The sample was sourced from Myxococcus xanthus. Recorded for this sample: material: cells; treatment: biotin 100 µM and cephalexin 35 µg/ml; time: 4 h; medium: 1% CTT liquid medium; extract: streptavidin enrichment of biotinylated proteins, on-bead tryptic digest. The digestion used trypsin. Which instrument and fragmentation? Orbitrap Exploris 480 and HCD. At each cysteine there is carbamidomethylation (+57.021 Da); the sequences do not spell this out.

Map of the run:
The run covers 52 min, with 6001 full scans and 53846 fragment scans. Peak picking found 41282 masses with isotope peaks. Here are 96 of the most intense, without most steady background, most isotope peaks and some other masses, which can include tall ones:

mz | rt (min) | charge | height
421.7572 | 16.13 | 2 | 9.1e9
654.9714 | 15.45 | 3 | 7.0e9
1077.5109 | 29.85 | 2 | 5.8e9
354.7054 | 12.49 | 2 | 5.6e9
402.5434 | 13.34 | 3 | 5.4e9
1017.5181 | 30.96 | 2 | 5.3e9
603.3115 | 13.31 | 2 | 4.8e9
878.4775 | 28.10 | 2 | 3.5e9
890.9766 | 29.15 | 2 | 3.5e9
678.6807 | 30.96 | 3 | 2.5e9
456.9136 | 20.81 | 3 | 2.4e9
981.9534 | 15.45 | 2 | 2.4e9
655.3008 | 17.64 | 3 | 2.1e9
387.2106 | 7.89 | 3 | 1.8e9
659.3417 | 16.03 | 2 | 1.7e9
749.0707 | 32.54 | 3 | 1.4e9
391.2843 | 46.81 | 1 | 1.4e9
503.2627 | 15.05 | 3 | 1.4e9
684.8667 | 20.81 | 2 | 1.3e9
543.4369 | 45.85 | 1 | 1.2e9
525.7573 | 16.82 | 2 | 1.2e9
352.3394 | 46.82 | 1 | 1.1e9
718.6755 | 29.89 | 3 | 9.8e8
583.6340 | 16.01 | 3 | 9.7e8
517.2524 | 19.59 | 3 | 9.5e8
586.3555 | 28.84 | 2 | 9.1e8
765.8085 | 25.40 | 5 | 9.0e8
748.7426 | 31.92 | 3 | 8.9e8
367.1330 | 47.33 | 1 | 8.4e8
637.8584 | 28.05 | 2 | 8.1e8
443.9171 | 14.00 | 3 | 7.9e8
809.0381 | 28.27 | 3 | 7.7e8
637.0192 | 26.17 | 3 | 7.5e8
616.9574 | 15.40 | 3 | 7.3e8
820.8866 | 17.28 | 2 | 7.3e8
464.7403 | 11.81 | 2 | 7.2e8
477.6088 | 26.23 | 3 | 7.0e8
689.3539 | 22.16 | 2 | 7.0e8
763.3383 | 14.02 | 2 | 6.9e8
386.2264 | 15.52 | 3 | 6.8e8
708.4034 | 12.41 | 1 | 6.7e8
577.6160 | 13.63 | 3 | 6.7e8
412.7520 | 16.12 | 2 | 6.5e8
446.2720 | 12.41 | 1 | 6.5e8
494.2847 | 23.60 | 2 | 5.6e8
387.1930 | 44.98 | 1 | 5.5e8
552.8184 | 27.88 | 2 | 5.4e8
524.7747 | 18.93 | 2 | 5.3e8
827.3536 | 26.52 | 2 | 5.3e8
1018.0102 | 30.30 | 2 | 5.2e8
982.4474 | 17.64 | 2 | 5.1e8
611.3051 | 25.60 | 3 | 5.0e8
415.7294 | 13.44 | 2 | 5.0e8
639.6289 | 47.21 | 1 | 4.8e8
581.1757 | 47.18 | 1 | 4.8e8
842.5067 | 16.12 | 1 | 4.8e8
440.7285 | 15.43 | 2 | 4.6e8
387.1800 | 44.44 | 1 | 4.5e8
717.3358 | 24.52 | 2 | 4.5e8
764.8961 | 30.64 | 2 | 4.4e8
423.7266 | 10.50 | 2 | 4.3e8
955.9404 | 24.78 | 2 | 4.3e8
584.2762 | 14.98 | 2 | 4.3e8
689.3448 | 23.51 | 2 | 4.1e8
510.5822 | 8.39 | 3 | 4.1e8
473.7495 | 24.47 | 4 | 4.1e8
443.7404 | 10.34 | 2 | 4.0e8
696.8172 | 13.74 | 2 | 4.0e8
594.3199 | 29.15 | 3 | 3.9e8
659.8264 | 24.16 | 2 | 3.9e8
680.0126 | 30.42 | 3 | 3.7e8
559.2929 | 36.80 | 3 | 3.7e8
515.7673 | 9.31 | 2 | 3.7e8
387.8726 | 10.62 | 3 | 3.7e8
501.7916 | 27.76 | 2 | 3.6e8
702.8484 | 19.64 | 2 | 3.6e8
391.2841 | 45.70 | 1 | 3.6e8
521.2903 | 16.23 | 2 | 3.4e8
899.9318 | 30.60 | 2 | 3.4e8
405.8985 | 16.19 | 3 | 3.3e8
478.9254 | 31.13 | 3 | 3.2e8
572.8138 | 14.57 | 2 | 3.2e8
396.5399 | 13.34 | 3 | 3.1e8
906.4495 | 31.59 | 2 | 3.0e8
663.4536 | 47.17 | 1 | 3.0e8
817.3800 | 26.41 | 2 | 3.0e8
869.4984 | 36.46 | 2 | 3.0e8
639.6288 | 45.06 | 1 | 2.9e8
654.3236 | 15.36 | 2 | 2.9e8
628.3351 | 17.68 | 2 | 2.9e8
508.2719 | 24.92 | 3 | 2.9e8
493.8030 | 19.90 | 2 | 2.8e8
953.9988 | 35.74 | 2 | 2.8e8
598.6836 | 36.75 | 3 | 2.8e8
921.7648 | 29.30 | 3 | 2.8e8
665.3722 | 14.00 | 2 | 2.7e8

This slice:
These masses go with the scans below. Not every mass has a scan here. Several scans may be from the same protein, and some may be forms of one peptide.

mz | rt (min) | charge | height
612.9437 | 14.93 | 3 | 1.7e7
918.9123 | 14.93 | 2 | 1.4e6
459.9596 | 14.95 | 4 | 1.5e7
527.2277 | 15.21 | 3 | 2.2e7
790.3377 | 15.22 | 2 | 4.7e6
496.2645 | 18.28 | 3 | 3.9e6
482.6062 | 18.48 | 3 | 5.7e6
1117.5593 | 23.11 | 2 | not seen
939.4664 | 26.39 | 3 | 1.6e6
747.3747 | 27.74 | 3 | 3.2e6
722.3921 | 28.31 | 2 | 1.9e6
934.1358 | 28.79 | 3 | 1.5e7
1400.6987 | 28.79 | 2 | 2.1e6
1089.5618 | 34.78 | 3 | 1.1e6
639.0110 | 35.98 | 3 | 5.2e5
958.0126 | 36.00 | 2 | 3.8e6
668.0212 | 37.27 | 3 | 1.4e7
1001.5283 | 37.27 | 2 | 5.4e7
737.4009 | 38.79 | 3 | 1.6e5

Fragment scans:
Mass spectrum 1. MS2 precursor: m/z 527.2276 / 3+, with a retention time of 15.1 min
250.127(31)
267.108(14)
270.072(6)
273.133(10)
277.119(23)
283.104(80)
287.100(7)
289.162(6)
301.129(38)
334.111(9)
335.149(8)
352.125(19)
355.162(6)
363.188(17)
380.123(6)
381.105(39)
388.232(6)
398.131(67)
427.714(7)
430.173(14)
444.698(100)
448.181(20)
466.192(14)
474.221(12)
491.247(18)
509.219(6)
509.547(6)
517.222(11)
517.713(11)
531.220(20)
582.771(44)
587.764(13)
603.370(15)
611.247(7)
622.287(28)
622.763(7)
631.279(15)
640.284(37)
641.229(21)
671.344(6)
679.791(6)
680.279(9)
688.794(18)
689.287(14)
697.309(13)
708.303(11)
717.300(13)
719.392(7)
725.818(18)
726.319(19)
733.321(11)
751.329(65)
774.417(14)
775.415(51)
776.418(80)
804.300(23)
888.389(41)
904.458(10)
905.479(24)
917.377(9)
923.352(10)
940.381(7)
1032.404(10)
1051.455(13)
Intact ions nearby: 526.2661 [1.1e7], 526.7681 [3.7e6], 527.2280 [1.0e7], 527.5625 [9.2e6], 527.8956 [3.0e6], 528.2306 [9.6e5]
Labelled peaks: 363.188 is y3 +DTK | 491.247 is y4 +Q | 622.287 is y5 +M | 751.329 is y6 +E | 888.389 is y7 +H | 444.698 is y7²⁺ | 1051.455 is y8 +Y | 582.771 is y9²⁺ +L | 640.284 is y10²⁺ +D | 697.309 is y11²⁺ +N | 725.818 is y12²⁺ +G | 474.221 is y4-NH3 | 733.321 is y6-H2O | 517.222 is y8-H2O²⁺ | 517.713 is y8-NH3²⁺ | 631.279 is y10-H2O²⁺ | 688.794 is y11-NH3²⁺ | 717.300 is y12-NH3²⁺ | 283.104 is b3-H2O | 398.131 is b4-H2O | 940.381 is b8-H2O | 267.108 is internal HE | 273.133 is internal YH-CO | 287.100 is internal GND | 301.129 is internal YH | 430.173 is internal YHE | 726.319 is y12²⁺ M+1
Best candidate: EGNDLYHEMQDTK - 99%
Source protein: ATP synthase subunit beta (atpD, Q1CX36)

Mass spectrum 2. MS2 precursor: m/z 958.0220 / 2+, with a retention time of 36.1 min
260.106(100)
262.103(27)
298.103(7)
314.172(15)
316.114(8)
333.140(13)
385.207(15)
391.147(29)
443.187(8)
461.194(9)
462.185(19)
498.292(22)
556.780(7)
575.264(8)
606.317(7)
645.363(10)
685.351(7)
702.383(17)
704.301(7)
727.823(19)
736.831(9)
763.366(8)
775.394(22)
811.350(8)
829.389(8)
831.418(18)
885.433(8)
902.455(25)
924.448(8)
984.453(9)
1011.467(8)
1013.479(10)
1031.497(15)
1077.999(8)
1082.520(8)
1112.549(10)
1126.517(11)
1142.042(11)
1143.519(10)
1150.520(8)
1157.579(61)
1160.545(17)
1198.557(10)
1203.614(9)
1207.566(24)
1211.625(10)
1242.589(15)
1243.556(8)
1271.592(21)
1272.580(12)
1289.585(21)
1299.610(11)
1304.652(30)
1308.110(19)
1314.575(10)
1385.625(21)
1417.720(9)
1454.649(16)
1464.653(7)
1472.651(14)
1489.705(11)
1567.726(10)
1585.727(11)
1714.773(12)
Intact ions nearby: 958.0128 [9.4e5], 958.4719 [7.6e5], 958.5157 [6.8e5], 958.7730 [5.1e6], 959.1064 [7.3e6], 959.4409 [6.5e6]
Labelled peaks: 775.394 is y7 | 1157.579 is y11 | 1304.652 is y12 +F | 1417.720 is y13 +I | 314.172 is b3 +IAE | 498.292 is b5 +LA
Best candidate: IAELAIFPAVDPLDSTSR - 80%; alternatively anything else - 20%
Source protein: ATP synthase subunit beta (atpD, Q1CX36), if the peptide is right

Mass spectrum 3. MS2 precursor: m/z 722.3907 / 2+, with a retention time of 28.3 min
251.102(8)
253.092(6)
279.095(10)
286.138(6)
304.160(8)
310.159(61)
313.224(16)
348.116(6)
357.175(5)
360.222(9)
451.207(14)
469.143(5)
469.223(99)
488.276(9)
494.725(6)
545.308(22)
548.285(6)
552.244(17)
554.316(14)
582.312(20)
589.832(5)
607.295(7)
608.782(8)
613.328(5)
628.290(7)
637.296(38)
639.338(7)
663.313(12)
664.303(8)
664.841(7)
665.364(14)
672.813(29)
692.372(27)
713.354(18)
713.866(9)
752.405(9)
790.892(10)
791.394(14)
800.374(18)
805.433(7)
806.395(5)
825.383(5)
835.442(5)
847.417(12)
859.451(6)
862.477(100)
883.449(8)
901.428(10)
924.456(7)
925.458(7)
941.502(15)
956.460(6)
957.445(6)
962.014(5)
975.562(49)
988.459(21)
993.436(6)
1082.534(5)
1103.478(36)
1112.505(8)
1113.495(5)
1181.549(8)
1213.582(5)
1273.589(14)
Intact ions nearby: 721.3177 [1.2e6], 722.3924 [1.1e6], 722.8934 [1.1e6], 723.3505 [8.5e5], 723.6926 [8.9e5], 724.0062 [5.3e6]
Labelled peaks: 360.222 is y4 | 488.276 is y6 +GA | 545.308 is y7 +G | 692.372 is y8 +F | 862.477 is y10 +GL | 975.562 is y11 +I | 665.364 is y12²⁺ +K(bio) | 469.223 is b3 +GGK(bio) | 582.312 is b4 +I | 639.338 is b5 +G | 752.405 is b6 +L | 451.207 is b3-H2O | 554.316 is a4 | 713.866 is prec-NH3²⁺
Best candidate: GGK(bio)IGLFGGAGVGK - 90%
Source protein: ATP synthase subunit beta (atpD, Q1CX36)

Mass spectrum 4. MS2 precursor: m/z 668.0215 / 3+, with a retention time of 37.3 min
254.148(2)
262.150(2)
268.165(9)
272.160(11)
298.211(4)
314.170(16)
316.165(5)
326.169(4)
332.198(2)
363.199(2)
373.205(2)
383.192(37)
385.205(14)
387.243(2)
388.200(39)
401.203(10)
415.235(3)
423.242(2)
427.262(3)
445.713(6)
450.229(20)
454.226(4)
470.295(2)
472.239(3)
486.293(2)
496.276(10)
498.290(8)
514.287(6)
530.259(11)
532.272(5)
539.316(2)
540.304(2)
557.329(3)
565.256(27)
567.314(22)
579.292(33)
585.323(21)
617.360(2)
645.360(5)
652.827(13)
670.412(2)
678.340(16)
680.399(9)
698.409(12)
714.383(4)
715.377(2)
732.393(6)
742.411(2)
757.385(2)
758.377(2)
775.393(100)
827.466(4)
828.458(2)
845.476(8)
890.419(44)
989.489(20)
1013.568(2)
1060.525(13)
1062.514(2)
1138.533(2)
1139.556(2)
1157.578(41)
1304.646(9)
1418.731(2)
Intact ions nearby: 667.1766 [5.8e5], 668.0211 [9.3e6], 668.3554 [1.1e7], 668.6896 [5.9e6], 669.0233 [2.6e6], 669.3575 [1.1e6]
Labelled peaks: 262.150 is y2 +SR | 363.199 is y3 +T | 450.229 is y4 +S | 565.256 is y5 +D | 678.340 is y6 +L | 775.393 is y7 +P | 388.200 is y7²⁺ | 890.419 is y8 +D | 445.713 is y8²⁺ | 989.489 is y9 +V | 1060.525 is y10 +A | 1157.578 is y11 +P | 579.292 is y11²⁺ | 1304.646 is y12 +F | 652.827 is y12²⁺ | 272.160 is b3 +SIA | 401.203 is b4 +E | 514.287 is b5 +L | 585.323 is b6 +A | 698.409 is b7 +I | 845.476 is b8 +F | 1013.568 is b10 +PA | 757.385 is y7-H2O | 254.148 is b3-H2O | 383.192 is b4-H2O | 496.276 is b5-H2O | 567.314 is b6-H2O | 680.399 is b7-H2O | 827.466 is b8-H2O | 373.205 is a4 | 486.293 is a5 | 557.329 is a6 | 670.412 is a7 | 268.165 is internal PAV | 298.211 is internal LAI | 314.170 is internal IAE | 316.165 is internal FPA | 326.169 is internal DPL | 332.198 is internal AIF | 385.205 is internal AELA | 415.235 is internal FPAV
Best candidate: SIAELAIFPAVDPLDSTSR - 99%
Source protein: ATP synthase subunit beta (atpD, Q1CX36)

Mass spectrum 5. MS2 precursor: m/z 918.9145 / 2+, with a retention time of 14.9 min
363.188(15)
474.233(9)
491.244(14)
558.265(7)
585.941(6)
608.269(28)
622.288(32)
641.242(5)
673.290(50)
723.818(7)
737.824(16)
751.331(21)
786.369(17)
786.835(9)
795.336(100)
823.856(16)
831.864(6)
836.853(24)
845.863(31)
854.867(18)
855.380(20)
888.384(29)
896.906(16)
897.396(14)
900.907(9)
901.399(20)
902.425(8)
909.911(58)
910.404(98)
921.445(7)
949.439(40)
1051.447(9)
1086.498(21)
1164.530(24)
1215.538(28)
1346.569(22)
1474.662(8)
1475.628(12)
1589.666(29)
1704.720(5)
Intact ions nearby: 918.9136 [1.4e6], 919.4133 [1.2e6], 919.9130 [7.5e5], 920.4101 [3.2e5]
Relative to scan 1, this peptide measures about 257.15 Da heavier. Shared peaks include scan 1's y3, y4, y5, y6, y7 and y8.
Labelled peaks: 363.188 is y3 +DTK | 491.244 is y4 +Q | 622.288 is y5 +M | 751.331 is y6 +E | 888.384 is y7 +H | 1051.447 is y8 +Y | 1164.530 is y9 +L | 558.265 is b5 | 673.290 is b6 +D | 786.369 is b7 +L | 949.439 is b8 +Y | 1086.498 is b9 +H | 1215.538 is b10 +E | 608.269 is b10²⁺ | 1346.569 is b11 +M | 1474.662 is b12 +Q | 737.824 is b12²⁺ | 1589.666 is b13 +D | 795.336 is b13²⁺ | 845.863 is b14²⁺ +T | 786.835 is b13-NH3²⁺ | 836.853 is b14-H2O²⁺ | 921.445 is a8 | 909.911 is prec-H2O²⁺ | 910.404 is prec-NH3²⁺
Best candidate: TREGNDLYHEMQDTK - 99%
Source protein: ATP synthase subunit beta (atpD, Q1CX36)

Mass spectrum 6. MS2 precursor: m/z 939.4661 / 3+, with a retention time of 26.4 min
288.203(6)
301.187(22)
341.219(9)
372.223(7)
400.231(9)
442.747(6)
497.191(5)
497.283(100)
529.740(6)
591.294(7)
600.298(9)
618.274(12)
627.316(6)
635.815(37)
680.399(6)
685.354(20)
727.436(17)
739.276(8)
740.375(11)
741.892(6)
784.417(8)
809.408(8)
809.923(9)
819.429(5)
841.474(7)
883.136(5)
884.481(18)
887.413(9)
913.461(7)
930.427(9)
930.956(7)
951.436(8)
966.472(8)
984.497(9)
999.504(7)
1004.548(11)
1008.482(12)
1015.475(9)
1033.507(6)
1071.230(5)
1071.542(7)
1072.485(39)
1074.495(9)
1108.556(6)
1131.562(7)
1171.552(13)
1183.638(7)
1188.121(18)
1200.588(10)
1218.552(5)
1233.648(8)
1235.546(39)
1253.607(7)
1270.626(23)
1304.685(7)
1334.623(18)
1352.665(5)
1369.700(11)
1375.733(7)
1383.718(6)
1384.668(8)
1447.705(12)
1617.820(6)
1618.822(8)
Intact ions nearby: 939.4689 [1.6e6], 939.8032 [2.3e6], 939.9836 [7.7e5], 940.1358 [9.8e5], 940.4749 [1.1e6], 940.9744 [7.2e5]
Labelled peaks: 400.231 is y4 | 497.283 is y5 +P | 740.375 is y7 +NE | 887.413 is y8 +M(ox) | 1015.475 is y9 +Q | 1072.485 is y10 +G | 1235.546 is y11 +Y | 618.274 is y11²⁺ | 1334.623 is y12 +V | 1447.705 is y13 +L | 1617.820 is y15 +AV | 809.408 is y15²⁺ | 341.219 is b3 +VIQ | 784.417 is b7 | 913.461 is b8 +E | 984.497 is b9 +A | 1071.542 is b10 +S | 1270.626 is b12 +QA | 1369.700 is b13 +V | 1171.552 is y11-CH4SO | 1008.482 is y19-NH3²⁺ | 1253.607 is b12-NH3 | 1352.665 is b13-NH3 | 1618.822 is y15 M+1
Best candidate: VIQTDNLEASQAVLVYGQM(ox)NEPPGAR - 99%
Source protein: ATP synthase subunit beta (atpD, Q1CX36)
Probably mixed in: LFNEAATQYGAEVLAPGK, 2+, precursor 939.98. Ions: 301.187 is y3 | 372.223 is y4 | 841.474 is y9 | 1004.548 is y10 | 1233.648 is y12 | 1304.685 is y13

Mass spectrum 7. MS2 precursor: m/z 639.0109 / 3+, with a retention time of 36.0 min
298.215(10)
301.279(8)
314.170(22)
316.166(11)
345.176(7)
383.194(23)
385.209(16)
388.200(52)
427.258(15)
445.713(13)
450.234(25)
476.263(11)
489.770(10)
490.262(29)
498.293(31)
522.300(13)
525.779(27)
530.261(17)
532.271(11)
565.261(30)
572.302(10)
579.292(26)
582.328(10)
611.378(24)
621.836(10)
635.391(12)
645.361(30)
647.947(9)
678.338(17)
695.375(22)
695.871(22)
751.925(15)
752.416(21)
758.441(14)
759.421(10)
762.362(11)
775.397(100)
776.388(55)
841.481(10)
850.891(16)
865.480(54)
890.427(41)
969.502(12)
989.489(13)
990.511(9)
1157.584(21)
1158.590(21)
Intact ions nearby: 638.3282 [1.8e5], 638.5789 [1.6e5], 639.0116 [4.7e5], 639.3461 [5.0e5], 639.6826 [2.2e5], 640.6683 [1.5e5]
Relative to scan 4, this peptide measures about 87.03 Da lighter. Recurring here: that scan's y6, y7, y7²⁺, y8, y8²⁺, y9, y11 and y11²⁺. Shifted by that mass: that scan's b4 to 314.170 (b3 here), b5 to 427.258 (b4 here), b6 to 498.293 (b5 here), b7 to 611.378 (b6 here), b8 to 758.441 (b7 here).
Labelled peaks: 450.234 is y4 | 565.261 is y5 +D | 678.338 is y6 +L | 775.397 is y7 +P | 388.200 is y7²⁺ | 890.427 is y8 +D | 445.713 is y8²⁺ | 989.489 is y9 +V | 1157.584 is y11 +PA | 579.292 is y11²⁺ | 314.170 is b3 +IAE | 427.258 is b4 +L | 498.293 is b5 +A | 611.378 is b6 +I | 758.441 is b7 +F | 298.215 is internal LAI | 316.166 is internal FPA | 383.194 is internal PAVD | 385.209 is internal AELA | 1158.590 is y11 M+1
Best candidate: IAELAIFPAVDPLDSTSR - 99%
Source protein: ATP synthase subunit beta (atpD, Q1CX36)

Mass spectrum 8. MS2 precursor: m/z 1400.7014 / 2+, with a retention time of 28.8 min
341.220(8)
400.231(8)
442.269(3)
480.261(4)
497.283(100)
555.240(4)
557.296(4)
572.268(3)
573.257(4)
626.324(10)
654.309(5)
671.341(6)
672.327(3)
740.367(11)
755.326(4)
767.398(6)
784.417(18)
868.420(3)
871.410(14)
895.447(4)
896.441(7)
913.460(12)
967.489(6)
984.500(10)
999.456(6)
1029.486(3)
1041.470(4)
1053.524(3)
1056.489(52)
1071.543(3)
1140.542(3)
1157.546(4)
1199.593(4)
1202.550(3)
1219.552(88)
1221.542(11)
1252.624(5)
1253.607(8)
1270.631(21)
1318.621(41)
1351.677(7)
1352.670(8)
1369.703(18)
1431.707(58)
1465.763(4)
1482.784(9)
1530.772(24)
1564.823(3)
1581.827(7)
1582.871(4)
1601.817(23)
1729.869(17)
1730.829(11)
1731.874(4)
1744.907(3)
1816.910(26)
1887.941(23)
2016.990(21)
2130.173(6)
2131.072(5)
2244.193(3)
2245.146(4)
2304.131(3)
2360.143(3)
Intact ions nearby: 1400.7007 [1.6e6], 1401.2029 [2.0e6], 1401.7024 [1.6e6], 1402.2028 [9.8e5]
Compared with scan 6, this peptide measures about 15.99 Da lighter. Recurring here: that scan's b8, b9, b10, b12, b13, y4, y5 and y7. Moved by the same mass: that scan's y8 to 871.410, y10 to 1056.489, y11 to 1219.552, y12 to 1318.621, y13 to 1431.707.
Labelled peaks: 400.231 is y4 | 497.283 is y5 +P | 626.324 is y6 +E | 740.367 is y7 +N | 871.410 is y8 +M | 999.456 is y9 +Q | 1056.489 is y10 +G | 1219.552 is y11 +Y | 1318.621 is y12 +V | 1431.707 is y13 +L | 1530.772 is y14 +V | 1601.817 is y15 +A | 1729.869 is y16 +Q | 1816.910 is y17 +S | 1887.941 is y18 +A | 2016.990 is y19 +E | 341.220 is b3 +VIQ | 442.269 is b4 +T | 557.296 is b5 +D | 671.341 is b6 +N | 784.417 is b7 +L | 913.460 is b8 +E | 984.500 is b9 +A | 1071.543 is b10 +S | 1199.593 is b11 +Q | 1270.631 is b12 +A | 1369.703 is b13 +V | 1482.784 is b14 +L | 1581.827 is b15 +V | 1744.907 is b16 +Y | 2304.131 is b21 | 480.261 is y5-NH3 | 654.309 is b6-NH3 | 767.398 is b7-NH3 | 895.447 is b8-H2O | 896.441 is b8-NH3 | 967.489 is b9-NH3 | 1053.524 is b10-H2O | 1252.624 is b12-H2O | 1253.607 is b12-NH3 | 1351.677 is b13-H2O | 1352.670 is b13-NH3 | 1465.763 is b14-NH3 | 1564.823 is b15-NH3
Best candidate: VIQTDNLEASQAVLVYGQMNEPPGAR - 99%
Source protein: ATP synthase subunit beta (atpD, Q1CX36)

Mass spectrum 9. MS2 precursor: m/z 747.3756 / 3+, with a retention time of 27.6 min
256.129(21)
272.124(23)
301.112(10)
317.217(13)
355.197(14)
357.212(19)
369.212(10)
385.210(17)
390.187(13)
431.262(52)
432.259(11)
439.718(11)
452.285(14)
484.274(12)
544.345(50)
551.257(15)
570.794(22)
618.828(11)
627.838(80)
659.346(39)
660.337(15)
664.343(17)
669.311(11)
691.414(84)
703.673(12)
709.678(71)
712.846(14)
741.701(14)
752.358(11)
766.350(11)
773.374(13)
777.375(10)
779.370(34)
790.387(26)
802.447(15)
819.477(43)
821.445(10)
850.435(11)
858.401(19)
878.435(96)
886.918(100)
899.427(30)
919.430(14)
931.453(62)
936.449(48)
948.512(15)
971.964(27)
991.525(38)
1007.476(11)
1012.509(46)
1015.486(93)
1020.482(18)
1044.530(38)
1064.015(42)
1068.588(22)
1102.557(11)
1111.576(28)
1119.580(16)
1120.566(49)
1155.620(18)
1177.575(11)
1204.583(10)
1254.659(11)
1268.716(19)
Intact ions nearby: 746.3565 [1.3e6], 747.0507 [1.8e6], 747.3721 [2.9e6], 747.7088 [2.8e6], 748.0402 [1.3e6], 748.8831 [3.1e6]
Labelled peaks: nothing assigned
Best candidate: unassigned

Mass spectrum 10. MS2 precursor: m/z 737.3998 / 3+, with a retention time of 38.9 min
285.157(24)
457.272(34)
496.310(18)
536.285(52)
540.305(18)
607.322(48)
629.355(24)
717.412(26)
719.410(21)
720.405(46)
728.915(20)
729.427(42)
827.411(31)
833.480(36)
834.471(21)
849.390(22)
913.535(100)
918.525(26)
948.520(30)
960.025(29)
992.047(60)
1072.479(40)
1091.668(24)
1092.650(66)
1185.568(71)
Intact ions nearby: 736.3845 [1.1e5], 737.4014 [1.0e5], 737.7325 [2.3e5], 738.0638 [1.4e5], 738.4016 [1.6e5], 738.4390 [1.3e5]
Labelled peaks: 536.285 is y4 | 607.322 is y5 +A | 720.405 is y6 +L | 833.480 is y7 +L | 948.520 is y8 +D | 918.525 is y16²⁺ | 992.047 is y17²⁺ +M(ox)
Best candidate: VQM(ox)FETGIKVIDLLAPYTR - 90%
Source protein: ATP synthase subunit beta (atpD, Q1CX36)

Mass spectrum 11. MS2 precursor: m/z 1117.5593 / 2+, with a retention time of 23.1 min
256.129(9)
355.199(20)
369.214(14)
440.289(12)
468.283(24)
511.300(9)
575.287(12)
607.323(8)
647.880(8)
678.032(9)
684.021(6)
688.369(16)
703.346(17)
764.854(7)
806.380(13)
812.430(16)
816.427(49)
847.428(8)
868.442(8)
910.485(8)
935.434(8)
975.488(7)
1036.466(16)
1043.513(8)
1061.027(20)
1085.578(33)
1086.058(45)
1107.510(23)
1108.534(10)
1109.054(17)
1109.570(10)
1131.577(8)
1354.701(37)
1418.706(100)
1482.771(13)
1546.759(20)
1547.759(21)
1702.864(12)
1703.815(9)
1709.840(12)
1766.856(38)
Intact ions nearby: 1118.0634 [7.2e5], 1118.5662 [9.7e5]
Labelled peaks: 806.380 is y7 | 935.434 is y8 +E | 1036.466 is y9 +T | 1107.510 is y10 +A | 1418.706 is y13 +PTL | 1546.759 is y14 +Q | 1709.840 is y15 +Y | 1766.856 is y16 +G | 1061.027 is y20²⁺ | 369.214 is b4 | 468.283 is b5 +V | 688.369 is b7 +GY | 816.427 is b8 +Q | 1043.513 is y10-CH4SO | 1354.701 is y13-CH4SO | 440.289 is a5 | 1108.534 is prec-H2O²⁺ | 1109.054 is prec-NH3²⁺ | 256.129 is internal PSA | 355.199 is internal PSAV | 575.287 is internal PSAVGY | 1547.759 is y14 M+1
Best candidate: IPSAVGYQPTLATEM(ox)GGLQER - 99%
Source protein: ATP synthase subunit beta (atpD, Q1CX36)

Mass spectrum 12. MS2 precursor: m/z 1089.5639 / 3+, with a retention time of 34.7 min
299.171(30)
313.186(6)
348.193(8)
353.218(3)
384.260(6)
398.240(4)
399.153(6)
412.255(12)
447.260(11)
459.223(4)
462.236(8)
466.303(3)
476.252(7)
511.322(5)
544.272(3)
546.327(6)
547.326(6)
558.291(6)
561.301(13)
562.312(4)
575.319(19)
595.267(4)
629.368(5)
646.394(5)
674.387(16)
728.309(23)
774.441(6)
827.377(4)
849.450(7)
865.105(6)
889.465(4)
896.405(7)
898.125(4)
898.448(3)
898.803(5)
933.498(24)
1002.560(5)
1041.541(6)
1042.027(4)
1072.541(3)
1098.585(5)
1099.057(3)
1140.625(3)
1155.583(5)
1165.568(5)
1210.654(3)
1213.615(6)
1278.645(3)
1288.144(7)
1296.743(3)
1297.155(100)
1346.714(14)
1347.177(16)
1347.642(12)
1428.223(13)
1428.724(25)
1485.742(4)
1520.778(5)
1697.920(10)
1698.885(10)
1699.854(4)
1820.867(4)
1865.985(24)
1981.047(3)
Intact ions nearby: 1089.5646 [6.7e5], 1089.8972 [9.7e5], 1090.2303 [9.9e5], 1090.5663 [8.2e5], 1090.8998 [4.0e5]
Labelled peaks: 774.441 is y7 | 889.465 is y8 +D | 1002.560 is y9 +L | 1210.654 is y11 +AH | 1697.920 is y16 | 849.450 is y16²⁺ | 1865.985 is y18 +PA | 933.498 is y18²⁺ | 1981.047 is y19 +D | 1041.541 is y20²⁺ +T | 1155.583 is y22²⁺ +DL | 1297.155 is y25²⁺ +PAD | 1428.223 is y27²⁺ +YV | 299.171 is b3 +VQA | 412.255 is b4 +I | 575.319 is b5 +Y | 674.387 is b6 +V | 1072.541 is b10 | 561.301 is y10-H2O²⁺ | 1288.144 is y25-H2O²⁺ | 558.291 is b5-NH3 | 384.260 is a4 | 547.326 is a5 | 646.394 is a6 | 313.186 is internal QAI | 348.193 is internal AIY | 399.153 is internal PADD | 447.260 is internal AIYV | 476.252 is internal QAIY | 1428.724 is y27²⁺ M+1
Best candidate: VQAIYVPADDLTDPAPATAFAHLDATTVLNR - 90%
Source protein: ATP synthase subunit beta (atpD, Q1CX36)

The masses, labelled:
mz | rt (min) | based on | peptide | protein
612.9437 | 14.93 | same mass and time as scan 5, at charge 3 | TREGNDLYHEMQDTK | atpD
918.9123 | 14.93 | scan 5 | TREGNDLYHEMQDTK | atpD
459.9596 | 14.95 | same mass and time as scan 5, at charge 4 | TREGNDLYHEMQDTK | atpD
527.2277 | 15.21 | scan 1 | EGNDLYHEMQDTK | atpD
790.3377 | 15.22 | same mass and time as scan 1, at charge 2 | EGNDLYHEMQDTK | atpD
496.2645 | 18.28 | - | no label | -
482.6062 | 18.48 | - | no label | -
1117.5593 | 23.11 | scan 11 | IPSAVGYQPTLATEM(ox)GGLQER | atpD
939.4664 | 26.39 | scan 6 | VIQTDNLEASQAVLVYGQM(ox)NEPPGAR | atpD
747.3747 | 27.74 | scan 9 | no label | -
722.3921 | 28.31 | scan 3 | GGK(bio)IGLFGGAGVGK | atpD
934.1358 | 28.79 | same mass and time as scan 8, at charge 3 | VIQTDNLEASQAVLVYGQMNEPPGAR | atpD
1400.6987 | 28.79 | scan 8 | VIQTDNLEASQAVLVYGQMNEPPGAR | atpD
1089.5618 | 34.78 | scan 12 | VQAIYVPADDLTDPAPATAFAHLDATTVLNR | atpD
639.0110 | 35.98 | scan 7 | IAELAIFPAVDPLDSTSR | atpD
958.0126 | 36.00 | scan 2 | IAELAIFPAVDPLDSTSR (uncertain) | atpD, if the peptide is right
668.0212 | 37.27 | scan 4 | SIAELAIFPAVDPLDSTSR | atpD
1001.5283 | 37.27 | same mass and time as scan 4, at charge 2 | SIAELAIFPAVDPLDSTSR | atpD
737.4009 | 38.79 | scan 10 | VQM(ox)FETGIKVIDLLAPYTR | atpD

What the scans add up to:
- Scans 1, 3, 4, 5, 6, 7, 8, 10, 11 and 12: 9 peptides of ATP synthase subunit beta (atpD, Q1CX36). These scans cover residues 134-166, 194-234, 280-300 and 312-361 of its 481 residues. Scan 2 may belong here too.